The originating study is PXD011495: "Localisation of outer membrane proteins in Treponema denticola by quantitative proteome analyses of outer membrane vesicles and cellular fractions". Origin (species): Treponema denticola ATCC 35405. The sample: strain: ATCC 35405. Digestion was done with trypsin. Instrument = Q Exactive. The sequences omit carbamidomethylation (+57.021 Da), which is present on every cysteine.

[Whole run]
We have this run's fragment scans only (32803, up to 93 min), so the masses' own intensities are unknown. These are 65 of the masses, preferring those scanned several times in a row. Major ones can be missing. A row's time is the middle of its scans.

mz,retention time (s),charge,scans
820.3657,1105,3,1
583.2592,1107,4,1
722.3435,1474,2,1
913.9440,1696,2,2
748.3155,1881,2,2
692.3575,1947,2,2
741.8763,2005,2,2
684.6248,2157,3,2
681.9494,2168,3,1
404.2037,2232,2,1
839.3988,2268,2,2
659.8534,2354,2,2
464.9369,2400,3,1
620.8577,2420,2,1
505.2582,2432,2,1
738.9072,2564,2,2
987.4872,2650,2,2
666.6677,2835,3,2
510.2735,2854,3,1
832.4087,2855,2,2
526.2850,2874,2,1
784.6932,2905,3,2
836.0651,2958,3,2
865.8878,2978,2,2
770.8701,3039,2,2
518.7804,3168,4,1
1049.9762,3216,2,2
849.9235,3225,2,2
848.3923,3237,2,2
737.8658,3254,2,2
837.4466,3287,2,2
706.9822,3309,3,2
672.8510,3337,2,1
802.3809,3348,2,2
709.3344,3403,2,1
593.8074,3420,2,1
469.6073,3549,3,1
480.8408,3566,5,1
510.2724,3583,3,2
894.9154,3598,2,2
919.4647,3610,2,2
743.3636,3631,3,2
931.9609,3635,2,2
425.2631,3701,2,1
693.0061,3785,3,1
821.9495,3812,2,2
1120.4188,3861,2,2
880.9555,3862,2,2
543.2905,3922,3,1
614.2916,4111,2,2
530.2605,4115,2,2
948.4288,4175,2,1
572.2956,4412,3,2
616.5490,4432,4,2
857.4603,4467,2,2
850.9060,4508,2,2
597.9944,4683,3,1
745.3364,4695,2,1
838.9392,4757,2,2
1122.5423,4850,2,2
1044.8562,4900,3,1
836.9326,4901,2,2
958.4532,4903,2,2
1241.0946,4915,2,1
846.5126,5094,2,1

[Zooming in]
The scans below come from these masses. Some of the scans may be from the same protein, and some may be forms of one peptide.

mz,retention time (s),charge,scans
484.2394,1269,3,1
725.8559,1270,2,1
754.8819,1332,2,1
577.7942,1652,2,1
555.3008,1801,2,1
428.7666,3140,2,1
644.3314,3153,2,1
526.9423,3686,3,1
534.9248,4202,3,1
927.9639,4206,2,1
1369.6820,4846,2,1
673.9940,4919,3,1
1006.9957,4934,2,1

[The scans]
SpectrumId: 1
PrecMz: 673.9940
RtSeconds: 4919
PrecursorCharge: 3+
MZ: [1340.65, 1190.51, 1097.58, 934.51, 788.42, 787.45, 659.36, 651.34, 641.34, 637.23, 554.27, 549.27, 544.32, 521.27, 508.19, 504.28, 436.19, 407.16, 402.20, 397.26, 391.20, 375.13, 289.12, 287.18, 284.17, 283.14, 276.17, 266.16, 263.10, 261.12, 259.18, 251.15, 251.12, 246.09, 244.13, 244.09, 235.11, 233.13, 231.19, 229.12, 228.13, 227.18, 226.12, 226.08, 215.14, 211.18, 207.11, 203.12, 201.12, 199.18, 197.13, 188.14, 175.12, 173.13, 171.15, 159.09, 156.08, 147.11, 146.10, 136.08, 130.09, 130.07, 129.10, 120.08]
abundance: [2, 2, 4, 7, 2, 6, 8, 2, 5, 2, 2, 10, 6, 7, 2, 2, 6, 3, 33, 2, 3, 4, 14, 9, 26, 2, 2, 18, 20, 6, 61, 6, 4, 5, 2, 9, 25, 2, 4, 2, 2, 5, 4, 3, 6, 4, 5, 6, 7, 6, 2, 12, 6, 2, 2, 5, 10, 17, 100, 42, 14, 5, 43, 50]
Match: unknown

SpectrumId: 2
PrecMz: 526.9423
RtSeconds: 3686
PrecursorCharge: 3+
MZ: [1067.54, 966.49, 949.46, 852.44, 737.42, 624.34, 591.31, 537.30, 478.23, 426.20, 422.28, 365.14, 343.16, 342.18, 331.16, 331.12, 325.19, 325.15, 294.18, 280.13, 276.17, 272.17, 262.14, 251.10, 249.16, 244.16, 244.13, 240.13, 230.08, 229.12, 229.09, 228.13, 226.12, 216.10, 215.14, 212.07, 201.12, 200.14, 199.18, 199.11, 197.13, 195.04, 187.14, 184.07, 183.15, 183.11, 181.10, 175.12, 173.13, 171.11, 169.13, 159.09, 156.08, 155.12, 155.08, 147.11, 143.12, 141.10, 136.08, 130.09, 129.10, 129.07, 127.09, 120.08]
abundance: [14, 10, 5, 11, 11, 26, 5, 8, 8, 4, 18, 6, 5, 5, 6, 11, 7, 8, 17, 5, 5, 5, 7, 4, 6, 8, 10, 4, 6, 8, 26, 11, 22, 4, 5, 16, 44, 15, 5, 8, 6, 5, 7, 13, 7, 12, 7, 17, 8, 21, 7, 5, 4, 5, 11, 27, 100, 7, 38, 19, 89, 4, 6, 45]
Match: GLNNLTNDLSDKFK (almost certain)
Source protein: Methyl-accepting transducer domain-containing protein (TDE_2585, Q73K32)
Explained peaks: Imm-F = 120.08; y1-H2O = 129.10; y1-NH3 = 130.09; a2 = 143.12; y1 = 147.11; b2 = 171.11; y2-H2O = 276.17; y2 = 294.18; internal TND = 331.12; internal SDK = 331.16; internal LNN = 342.18; internal NDL = 343.16; y3 = 422.28; internal SDKF = 478.23; y4 = 537.30; y5 = 624.34; y6 = 737.42; y7 = 852.44; y8-NH3 = 949.46; y8 = 966.49; y9 = 1067.54

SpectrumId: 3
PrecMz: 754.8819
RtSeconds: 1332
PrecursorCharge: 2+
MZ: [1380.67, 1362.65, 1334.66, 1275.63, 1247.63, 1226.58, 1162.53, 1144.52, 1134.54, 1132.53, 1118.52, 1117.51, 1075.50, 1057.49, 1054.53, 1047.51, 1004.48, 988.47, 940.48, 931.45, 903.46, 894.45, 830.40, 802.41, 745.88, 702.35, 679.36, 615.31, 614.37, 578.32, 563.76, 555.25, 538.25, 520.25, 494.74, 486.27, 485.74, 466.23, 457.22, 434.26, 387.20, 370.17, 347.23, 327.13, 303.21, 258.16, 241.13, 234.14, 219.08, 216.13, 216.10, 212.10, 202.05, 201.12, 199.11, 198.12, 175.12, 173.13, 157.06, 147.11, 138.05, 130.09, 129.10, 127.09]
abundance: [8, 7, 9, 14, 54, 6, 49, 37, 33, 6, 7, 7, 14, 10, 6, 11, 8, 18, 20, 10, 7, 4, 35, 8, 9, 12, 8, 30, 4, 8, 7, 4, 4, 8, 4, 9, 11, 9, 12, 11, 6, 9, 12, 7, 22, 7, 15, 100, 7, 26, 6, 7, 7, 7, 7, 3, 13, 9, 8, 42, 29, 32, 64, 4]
Match: TREVESQTGSSISK (almost certain)
Source protein: Methyl-accepting transducer domain-containing protein (TDE_2585, Q73K32)
Explained peaks: y1-H2O = 129.10; y1-NH3 = 130.09; y1 = 147.11; internal SI-CO = 173.13; internal SI = 201.12; internal SQ = 216.10; y2-H2O = 216.13; y2 = 234.14; b2-NH3 = 241.13; b2 = 258.16; y3 = 347.23; b3-NH3 = 370.17; b3 = 387.20; y4 = 434.26; b8-H2O++ = 457.22; b8++ = 466.23; b9-H2O++ = 485.74; b4 = 486.27; b9++ = 494.74; b10++ = 538.25; y6 = 578.32; b5 = 615.31; y7 = 679.36; b6 = 702.35; precursor-H2O++ = 745.88; a7 = 802.41; b7 = 830.40; y9 = 894.45; a8 = 903.46; b8 = 931.45; b9 = 988.47; a10 = 1047.51; b10-H2O = 1057.49; b10 = 1075.50; a11 = 1134.54; b11-H2O = 1144.52; b11 = 1162.53; a12 = 1247.63; b12 = 1275.63; a13 = 1334.66; b13 = 1362.65

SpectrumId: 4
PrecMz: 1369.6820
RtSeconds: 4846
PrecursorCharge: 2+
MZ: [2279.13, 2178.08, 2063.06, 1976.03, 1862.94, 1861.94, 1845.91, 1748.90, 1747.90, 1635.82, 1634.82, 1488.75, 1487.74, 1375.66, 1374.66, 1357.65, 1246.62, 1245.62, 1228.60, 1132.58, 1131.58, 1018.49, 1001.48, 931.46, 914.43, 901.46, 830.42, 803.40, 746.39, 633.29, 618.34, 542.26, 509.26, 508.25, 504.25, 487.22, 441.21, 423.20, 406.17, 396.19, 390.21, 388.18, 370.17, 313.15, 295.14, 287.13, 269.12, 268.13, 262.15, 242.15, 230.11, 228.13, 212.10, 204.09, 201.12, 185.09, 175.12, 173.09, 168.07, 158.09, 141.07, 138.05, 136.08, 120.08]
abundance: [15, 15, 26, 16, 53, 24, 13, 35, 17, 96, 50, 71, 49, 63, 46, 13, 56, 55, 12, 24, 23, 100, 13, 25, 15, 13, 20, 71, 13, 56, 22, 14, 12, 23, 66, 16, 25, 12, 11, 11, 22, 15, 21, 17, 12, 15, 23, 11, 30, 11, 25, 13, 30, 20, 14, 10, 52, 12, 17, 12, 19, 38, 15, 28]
Match: GTQTATDSLNLFLENISQGIENQSR selected as M+2 (more likely than not); alternatively GTQTATDSLN(deam)LFLENISQGIENQSR selected as M+1 (less likely)
Source protein: Methyl-accepting transducer domain-containing protein (TDE_2585, Q73K32)
Explained peaks for the first candidate: Imm-F = 120.08; b2-H2O = 141.07; y1-NH3 = 158.09; internal TA = 173.09; y1 = 175.12; internal SL = 201.12; internal TQ-H2O = 212.10; internal LN = 228.13; internal TQ = 230.11; y2 = 262.15; b3-H2O = 269.12; b3 = 287.13; b4-H2O = 370.17; b4 = 388.18; y3 = 390.21; b5-H2O = 441.21; y4-NH3 = 487.22; y4 = 504.25; b6-H2O = 542.26; y5 = 633.29; y6 = 746.39; y7 = 803.40; y8-NH3 = 914.43; y8 = 931.46; y9 = 1018.49; y10 = 1131.58; y10 M+1 = 1132.58; y11-NH3 = 1228.60; y11 = 1245.62; y11 M+1 = 1246.62; y12 = 1374.66; y12 M+1 = 1375.66; y13 = 1487.74; y13 M+1 = 1488.75; y14 = 1634.82; y14 M+1 = 1635.82; y15 = 1747.90; y15 M+1 = 1748.90; y16 = 1861.94; y16 M+1 = 1862.94

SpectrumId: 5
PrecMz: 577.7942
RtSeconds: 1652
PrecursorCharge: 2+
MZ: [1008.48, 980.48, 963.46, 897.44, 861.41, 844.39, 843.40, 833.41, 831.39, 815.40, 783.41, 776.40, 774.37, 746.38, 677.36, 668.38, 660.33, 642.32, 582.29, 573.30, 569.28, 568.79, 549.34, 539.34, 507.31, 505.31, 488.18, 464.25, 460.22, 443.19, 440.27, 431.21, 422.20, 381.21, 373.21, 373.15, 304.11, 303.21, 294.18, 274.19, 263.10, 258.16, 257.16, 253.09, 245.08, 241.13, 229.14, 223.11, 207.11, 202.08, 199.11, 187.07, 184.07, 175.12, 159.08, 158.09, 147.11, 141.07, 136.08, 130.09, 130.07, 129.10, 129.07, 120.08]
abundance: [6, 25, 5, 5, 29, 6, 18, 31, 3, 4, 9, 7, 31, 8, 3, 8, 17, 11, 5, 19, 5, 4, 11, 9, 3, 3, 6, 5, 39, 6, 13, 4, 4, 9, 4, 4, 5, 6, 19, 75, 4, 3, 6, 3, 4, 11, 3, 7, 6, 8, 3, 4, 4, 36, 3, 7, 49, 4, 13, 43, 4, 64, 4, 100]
Match: TRSDISNSFK (almost certain)
Source protein: Methyl-accepting transducer domain-containing protein (TDE_2585, Q73K32)
Explained peaks: Imm-F = 120.08; y1-H2O = 129.10; y1-NH3 = 130.09; y1 = 147.11; internal SN-H2O = 184.07; internal SN = 202.08; b2-NH3 = 241.13; b2 = 258.16; y2 = 294.18; y3 = 381.21; b8-H2O++ = 422.20; b8++ = 431.21; b4-NH3 = 443.19; b4 = 460.22; precursor-H2O++ = 568.79; precursor-NH3++ = 569.28; b5 = 573.30; y5 = 582.29; b6-H2O = 642.32; b6 = 660.33; y6-H2O = 677.36; a7 = 746.38; b7 = 774.37; a8 = 833.41; b8-H2O = 843.40; b8 = 861.41; y8 = 897.44; a9 = 980.48; b9 = 1008.48

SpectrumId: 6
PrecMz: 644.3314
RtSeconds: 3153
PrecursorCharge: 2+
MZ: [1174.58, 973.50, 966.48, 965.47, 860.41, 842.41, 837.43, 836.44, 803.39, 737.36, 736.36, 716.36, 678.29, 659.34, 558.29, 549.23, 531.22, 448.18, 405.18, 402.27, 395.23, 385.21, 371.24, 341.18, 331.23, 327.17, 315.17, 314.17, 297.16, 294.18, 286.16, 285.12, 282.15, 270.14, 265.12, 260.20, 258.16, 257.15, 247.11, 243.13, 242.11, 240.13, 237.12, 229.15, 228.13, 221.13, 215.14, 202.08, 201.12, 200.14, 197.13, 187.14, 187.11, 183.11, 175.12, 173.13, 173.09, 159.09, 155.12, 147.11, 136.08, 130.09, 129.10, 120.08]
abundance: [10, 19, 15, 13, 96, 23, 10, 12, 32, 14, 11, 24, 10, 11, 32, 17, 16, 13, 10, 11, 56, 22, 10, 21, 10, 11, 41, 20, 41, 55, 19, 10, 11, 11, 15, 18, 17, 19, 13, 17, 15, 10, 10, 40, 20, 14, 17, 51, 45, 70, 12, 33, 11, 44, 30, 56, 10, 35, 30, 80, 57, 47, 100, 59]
Match: LSNLGSGTYTFK (almost certain)
Source protein: Methyl-accepting transducer domain-containing protein (TDE_2585, Q73K32)
Explained peaks: Imm-F = 120.08; y1-H2O = 129.10; y1-NH3 = 130.09; Imm-Y = 136.08; y1 = 147.11; a2 = 173.13; b2-H2O = 183.11; internal NL-CO = 200.14; b2 = 201.12; internal SN = 202.08; internal NL = 228.13; internal TY-CO = 237.12; internal TY-H2O = 247.11; internal TY = 265.12; y2 = 294.18; b3-H2O = 297.16; b3 = 315.17; y3 = 395.23; y4 = 558.29; y5 = 659.34; y6 = 716.36; y7 = 803.39; y8-H2O = 842.41; y8 = 860.41; y9 = 973.50; y11 = 1174.58

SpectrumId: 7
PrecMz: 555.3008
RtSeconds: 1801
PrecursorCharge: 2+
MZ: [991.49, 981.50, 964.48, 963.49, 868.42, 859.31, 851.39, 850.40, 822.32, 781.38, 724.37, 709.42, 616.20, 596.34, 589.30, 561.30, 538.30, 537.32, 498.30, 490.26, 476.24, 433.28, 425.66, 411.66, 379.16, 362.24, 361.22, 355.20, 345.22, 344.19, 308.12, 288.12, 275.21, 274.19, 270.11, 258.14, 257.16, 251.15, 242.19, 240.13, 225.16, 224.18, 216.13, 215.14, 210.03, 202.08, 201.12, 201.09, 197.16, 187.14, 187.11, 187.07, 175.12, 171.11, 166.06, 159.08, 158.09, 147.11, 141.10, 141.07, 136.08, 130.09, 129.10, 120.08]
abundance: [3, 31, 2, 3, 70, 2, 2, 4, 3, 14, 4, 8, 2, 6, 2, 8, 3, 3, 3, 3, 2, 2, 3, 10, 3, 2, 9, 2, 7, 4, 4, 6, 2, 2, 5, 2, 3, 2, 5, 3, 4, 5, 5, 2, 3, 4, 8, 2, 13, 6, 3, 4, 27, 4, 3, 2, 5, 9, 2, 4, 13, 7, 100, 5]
Match: KLSGYAESVR (almost certain)
Source protein: Methyl-accepting transducer domain-containing protein (TDE_2585, Q73K32)
Explained peaks: Imm-Y = 136.08; y1-NH3 = 158.09; y1 = 175.12; internal SV = 187.11; internal AE = 201.09; internal LS = 201.12; b2-H2O = 224.18; b2-NH3 = 225.16; internal LSG-H2O = 240.13; b2 = 242.19; y2-NH3 = 257.16; internal LSG = 258.14; y2 = 274.19; internal SGY = 308.12; y3-NH3 = 344.19; y3 = 361.22; internal SGYA = 379.16; y4 = 490.26; y5 = 561.30; y6 = 724.37; y7 = 781.38; y8-H2O = 850.40; y8-NH3 = 851.39; y8 = 868.42; y9-H2O = 963.49; y9-NH3 = 964.48; y9 = 981.50
Probable second peptide in the scan: ADTILYASKK/2 at m/z 555.31, with y1 = 147.11; b2 = 187.07; y2 = 275.21; b3 = 288.12; y3 = 362.24; y4 = 433.28; y5 = 596.34; y6 = 709.42

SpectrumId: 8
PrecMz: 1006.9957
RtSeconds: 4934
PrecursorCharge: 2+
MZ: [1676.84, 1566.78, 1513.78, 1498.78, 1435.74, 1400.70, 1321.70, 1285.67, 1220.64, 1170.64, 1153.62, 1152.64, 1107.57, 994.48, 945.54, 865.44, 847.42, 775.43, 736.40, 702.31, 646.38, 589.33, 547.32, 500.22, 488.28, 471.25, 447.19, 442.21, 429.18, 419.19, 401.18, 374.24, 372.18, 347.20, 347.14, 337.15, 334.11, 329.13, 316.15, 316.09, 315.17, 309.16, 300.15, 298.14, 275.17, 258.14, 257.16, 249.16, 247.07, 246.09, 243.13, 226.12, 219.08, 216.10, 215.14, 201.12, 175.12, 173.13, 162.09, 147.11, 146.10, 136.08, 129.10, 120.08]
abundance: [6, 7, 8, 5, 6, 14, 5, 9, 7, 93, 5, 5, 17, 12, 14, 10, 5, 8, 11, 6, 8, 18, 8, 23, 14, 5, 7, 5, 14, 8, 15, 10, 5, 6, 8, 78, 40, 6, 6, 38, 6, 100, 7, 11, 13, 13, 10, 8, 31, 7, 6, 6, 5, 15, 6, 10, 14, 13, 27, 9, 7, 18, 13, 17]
Match: MDSIMNTLLEEFTNVQK (highly likely)
Source protein: Methyl-accepting transducer domain-containing protein (TDE_2585, Q73K32)
Explained peaks: Imm-F = 120.08; y1-H2O = 129.10; y1 = 147.11; a2 = 219.08; b2 = 247.07; y2-H2O = 257.16; y2-NH3 = 258.14; y2 = 275.17; internal DSI-H2O = 298.14; internal TNV = 315.17; b3-H2O = 316.09; internal DSI = 316.15; internal MNT-H2O = 329.13; b3 = 334.11; internal MNT = 347.14; internal LEE = 372.18; y3 = 374.24; a4 = 419.19; b4-H2O = 429.18; b4 = 447.19; y4-NH3 = 471.25; y4 = 488.28; y5 = 589.33; y6 = 736.40; y7-H2O = 847.42; y7 = 865.44; y8 = 994.48; y9 = 1107.57; y10 = 1220.64; y11 = 1321.70; y12 = 1435.74; y13 = 1566.78

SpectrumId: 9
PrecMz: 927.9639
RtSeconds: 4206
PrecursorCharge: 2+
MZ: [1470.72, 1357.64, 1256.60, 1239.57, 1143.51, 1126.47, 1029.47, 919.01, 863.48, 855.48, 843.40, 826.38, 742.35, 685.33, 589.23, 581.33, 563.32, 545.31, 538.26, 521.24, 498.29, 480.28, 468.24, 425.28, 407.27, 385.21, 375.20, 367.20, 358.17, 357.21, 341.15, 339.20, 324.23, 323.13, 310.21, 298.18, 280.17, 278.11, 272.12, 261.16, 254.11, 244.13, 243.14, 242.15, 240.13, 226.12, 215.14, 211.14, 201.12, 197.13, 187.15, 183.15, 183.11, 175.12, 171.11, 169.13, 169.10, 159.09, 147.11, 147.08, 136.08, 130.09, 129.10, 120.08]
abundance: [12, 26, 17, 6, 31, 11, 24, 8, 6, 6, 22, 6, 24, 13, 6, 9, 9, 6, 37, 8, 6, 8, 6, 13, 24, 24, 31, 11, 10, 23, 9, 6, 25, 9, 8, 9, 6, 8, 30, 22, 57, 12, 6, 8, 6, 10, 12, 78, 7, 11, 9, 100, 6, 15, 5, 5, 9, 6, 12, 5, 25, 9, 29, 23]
Match: SSPILTLNGETGFYNNK (almost certain)
Source protein: Methyl-accepting transducer domain-containing protein (TDE_2585, Q73K32)
Explained peaks: Imm-F = 120.08; y1-H2O = 129.10; y1-NH3 = 130.09; Imm-Y = 136.08; a2 = 147.08; y1 = 147.11; internal PI-CO = 183.15; internal LT-CO = 187.15; internal LT-H2O = 197.13; internal PI = 211.14; internal LT = 215.14; a3 = 244.13; b3-H2O = 254.11; y2 = 261.16; b3 = 272.12; internal YN = 278.11; internal SPI-H2O = 280.17; internal SPI = 298.18; internal PIL = 324.23; a4 = 357.21; y3-NH3 = 358.17; b4-H2O = 367.20; y3 = 375.20; b4 = 385.21; internal PILT = 425.28; b5-H2O = 480.28; b5 = 498.29; y4-NH3 = 521.24; y4 = 538.26; b6-H2O = 581.33; y5 = 685.33; y6 = 742.35; y7-NH3 = 826.38; y7 = 843.40; y9 = 1029.47; y10-NH3 = 1126.47; y10 = 1143.51; y11-NH3 = 1239.57; y11 = 1256.60; y12 = 1357.64; y13 = 1470.72

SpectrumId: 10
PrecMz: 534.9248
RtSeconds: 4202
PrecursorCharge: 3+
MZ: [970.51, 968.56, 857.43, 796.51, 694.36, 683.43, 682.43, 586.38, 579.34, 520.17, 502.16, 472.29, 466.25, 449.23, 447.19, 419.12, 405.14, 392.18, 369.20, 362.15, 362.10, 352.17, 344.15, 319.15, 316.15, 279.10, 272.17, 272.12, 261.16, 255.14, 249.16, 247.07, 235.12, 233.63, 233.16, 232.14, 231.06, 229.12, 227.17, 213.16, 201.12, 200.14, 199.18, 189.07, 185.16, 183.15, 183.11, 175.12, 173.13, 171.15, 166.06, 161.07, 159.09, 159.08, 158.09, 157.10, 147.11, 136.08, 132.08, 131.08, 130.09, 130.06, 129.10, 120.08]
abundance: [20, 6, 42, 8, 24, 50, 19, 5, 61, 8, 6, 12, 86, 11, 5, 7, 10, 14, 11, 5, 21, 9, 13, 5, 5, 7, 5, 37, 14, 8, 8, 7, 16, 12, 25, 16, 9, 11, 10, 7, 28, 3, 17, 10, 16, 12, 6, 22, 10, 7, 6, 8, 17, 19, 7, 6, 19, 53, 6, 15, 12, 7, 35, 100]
Match: TGMDDIIYDIPHGR (almost certain)
Source protein: Methyl-accepting transducer domain-containing protein (TDE_2585, Q73K32)
Explained peaks: a2 = 131.08; Imm-Y = 136.08; y1-NH3 = 158.09; b2 = 159.08; y1 = 175.12; y2 = 232.14; y4++ = 233.63; internal DDI = 344.15; y3-NH3 = 352.17; internal MDD = 362.10; y3 = 369.20; internal IYD = 392.18; b4 = 405.14; internal GMDD = 419.12; y4-NH3 = 449.23; y4 = 466.25; b5-H2O = 502.16; b5 = 520.17; y5 = 579.34; y6 = 694.36; y7 = 857.43; y8 = 970.51

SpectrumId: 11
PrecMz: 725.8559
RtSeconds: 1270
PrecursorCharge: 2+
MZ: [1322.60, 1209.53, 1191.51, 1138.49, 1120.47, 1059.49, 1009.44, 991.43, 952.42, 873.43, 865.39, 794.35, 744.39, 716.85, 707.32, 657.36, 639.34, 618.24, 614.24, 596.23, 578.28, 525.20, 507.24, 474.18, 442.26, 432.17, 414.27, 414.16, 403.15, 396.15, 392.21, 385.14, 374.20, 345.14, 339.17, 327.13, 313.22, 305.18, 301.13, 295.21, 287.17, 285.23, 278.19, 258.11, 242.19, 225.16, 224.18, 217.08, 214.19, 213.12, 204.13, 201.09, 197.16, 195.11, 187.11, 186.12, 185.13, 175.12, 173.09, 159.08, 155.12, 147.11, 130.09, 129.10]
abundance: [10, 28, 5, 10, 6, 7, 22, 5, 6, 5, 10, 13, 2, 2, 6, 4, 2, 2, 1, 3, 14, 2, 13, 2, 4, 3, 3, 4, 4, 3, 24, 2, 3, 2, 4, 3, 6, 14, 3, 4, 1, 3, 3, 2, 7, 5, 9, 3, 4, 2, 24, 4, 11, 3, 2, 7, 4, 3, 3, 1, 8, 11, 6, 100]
Match: KLAEGSASEADSTGK (almost certain)
Source protein: Methyl-accepting transducer domain-containing protein (TDE_2585, Q73K32)
Explained peaks: y1-H2O = 129.10; y1-NH3 = 130.09; y1 = 147.11; internal SA = 159.08; internal AE-CO = 173.09; internal LA = 185.13; y2-H2O = 186.12; y2-NH3 = 187.11; internal AE = 201.09; y2 = 204.13; a2 = 214.19; internal SE = 217.08; b2-H2O = 224.18; b2-NH3 = 225.16; b2 = 242.19; internal AEG = 258.11; a3 = 285.23; y3-H2O = 287.17; b3-H2O = 295.21; y3 = 305.18; b3 = 313.22; internal AEGS = 345.14; y4-H2O = 374.20; y4 = 392.21; internal SEAD = 403.15; a4 = 414.27; b4 = 442.26; y5 = 507.24; y6 = 578.28; b7-H2O = 639.34; b7 = 657.36; y7 = 707.32; precursor-H2O++ = 716.85; b8 = 744.39; y8 = 794.35; y9 = 865.39; b9 = 873.43; y10 = 952.42; y11-H2O = 991.43; y11 = 1009.44; b11 = 1059.49; y12-H2O = 1120.47; y12 = 1138.49; y13-H2O = 1191.51; y13 = 1209.53; y14 = 1322.60

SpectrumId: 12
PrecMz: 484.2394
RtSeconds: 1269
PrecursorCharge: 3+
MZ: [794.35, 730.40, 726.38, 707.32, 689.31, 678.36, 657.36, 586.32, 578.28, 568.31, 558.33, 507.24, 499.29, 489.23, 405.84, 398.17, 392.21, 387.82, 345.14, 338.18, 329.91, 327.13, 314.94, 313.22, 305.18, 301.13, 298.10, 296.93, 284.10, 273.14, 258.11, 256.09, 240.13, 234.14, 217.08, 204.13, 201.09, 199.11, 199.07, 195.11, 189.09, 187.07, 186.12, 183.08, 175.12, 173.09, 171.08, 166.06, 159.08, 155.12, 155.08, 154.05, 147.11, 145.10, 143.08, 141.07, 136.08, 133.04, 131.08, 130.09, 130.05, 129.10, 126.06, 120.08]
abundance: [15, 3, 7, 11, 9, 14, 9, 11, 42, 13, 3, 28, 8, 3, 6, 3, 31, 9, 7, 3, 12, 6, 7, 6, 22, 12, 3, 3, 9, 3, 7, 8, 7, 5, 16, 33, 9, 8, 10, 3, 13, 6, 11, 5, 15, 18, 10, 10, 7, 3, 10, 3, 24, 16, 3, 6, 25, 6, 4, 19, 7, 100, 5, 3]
The same neutral mass as scan 11, in a different charge state and at about the same time. Shared peaks include scan 11's y1, y2, y3, y4, y5, y6, y7 and y8.
Match: KLAEGSASEADSTGK (almost certain)
Source protein: Methyl-accepting transducer domain-containing protein (TDE_2585, Q73K32)
Explained peaks: y1-H2O = 129.10; y1-NH3 = 130.09; y1 = 147.11; y2-H2O = 186.12; y2 = 204.13; internal AEG = 258.11; y3 = 305.18; b3 = 313.22; internal AEGS = 345.14; y4 = 392.21; y5-H2O = 489.23; b5 = 499.29; y5 = 507.24; a6 = 558.33; b6-H2O = 568.31; y6 = 578.28; b6 = 586.32; b7 = 657.36; y7-H2O = 689.31; y7 = 707.32; b8-H2O = 726.38; y8 = 794.35

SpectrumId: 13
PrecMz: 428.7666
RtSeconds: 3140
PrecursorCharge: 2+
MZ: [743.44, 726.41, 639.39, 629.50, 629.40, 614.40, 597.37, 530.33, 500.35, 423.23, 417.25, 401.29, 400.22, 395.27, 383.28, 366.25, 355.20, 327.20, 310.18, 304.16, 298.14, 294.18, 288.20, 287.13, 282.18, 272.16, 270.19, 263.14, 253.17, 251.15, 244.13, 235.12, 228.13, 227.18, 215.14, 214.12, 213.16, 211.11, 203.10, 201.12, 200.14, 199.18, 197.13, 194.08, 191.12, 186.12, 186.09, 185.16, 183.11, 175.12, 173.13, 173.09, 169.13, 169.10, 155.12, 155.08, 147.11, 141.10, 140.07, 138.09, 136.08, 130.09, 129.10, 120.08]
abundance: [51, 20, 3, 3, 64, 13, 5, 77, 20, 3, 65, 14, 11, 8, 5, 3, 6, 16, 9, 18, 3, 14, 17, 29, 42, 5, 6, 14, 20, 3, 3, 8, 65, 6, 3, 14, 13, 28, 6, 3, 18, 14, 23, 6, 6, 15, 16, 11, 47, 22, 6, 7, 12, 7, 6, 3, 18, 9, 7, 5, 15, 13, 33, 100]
Match: LNVLIRE (highly likely)
Source protein: Methyl-accepting transducer domain-containing protein (TDE_2585, Q73K32)
Explained peaks: internal VL-CO = 185.16; internal NV-CO = 186.12; internal LI-CO = 199.18; a2 = 200.14; b2-NH3 = 211.11; internal VL = 213.16; internal NV = 214.12; internal LI = 227.18; b2 = 228.13; internal IR = 270.19; y2-NH3 = 287.13; y2 = 304.16; b3-NH3 = 310.18; b3 = 327.20; internal LIR = 383.28; y3-NH3 = 400.22; y3 = 417.25; y4 = 530.33; y5 = 629.40; y6-NH3 = 726.41; y6 = 743.44

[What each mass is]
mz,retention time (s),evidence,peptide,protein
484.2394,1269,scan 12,KLAEGSASEADSTGK,Methyl-accepting transducer domain-containing protein (Q73K32)
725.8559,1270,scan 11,KLAEGSASEADSTGK,Methyl-accepting transducer domain-containing protein (Q73K32)
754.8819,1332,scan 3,TREVESQTGSSISK,Methyl-accepting transducer domain-containing protein (Q73K32)
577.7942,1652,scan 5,TRSDISNSFK,Methyl-accepting transducer domain-containing protein (Q73K32)
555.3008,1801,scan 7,KLSGYAESVR,Methyl-accepting transducer domain-containing protein (Q73K32)
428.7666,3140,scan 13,LNVLIRE,Methyl-accepting transducer domain-containing protein (Q73K32)
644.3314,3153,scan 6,LSNLGSGTYTFK,Methyl-accepting transducer domain-containing protein (Q73K32)
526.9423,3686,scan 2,GLNNLTNDLSDKFK,Methyl-accepting transducer domain-containing protein (Q73K32)
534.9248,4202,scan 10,TGMDDIIYDIPHGR,Methyl-accepting transducer domain-containing protein (Q73K32)
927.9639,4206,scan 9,SSPILTLNGETGFYNNK,Methyl-accepting transducer domain-containing protein (Q73K32)
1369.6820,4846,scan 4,GTQTATDSLNLFLENISQGIENQSR selected as M+2 (uncertain),Methyl-accepting transducer domain-containing protein (Q73K32)
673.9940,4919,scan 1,unlabelled,-
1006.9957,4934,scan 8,MDSIMNTLLEEFTNVQK,Methyl-accepting transducer domain-containing protein (Q73K32)

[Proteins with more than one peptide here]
- Scans 2, 3, 4, 5, 6, 7, 8, 9, 10, 11, 12 and 13: 11 peptides of Methyl-accepting transducer domain-containing protein (TDE_2585, Q73K32). These scans cover residues 63-79, 111-122, 167-180, 474-483, 495-519, 530-543, 624-638, 692-708, 716-725 and 755-775 of its 775 residues.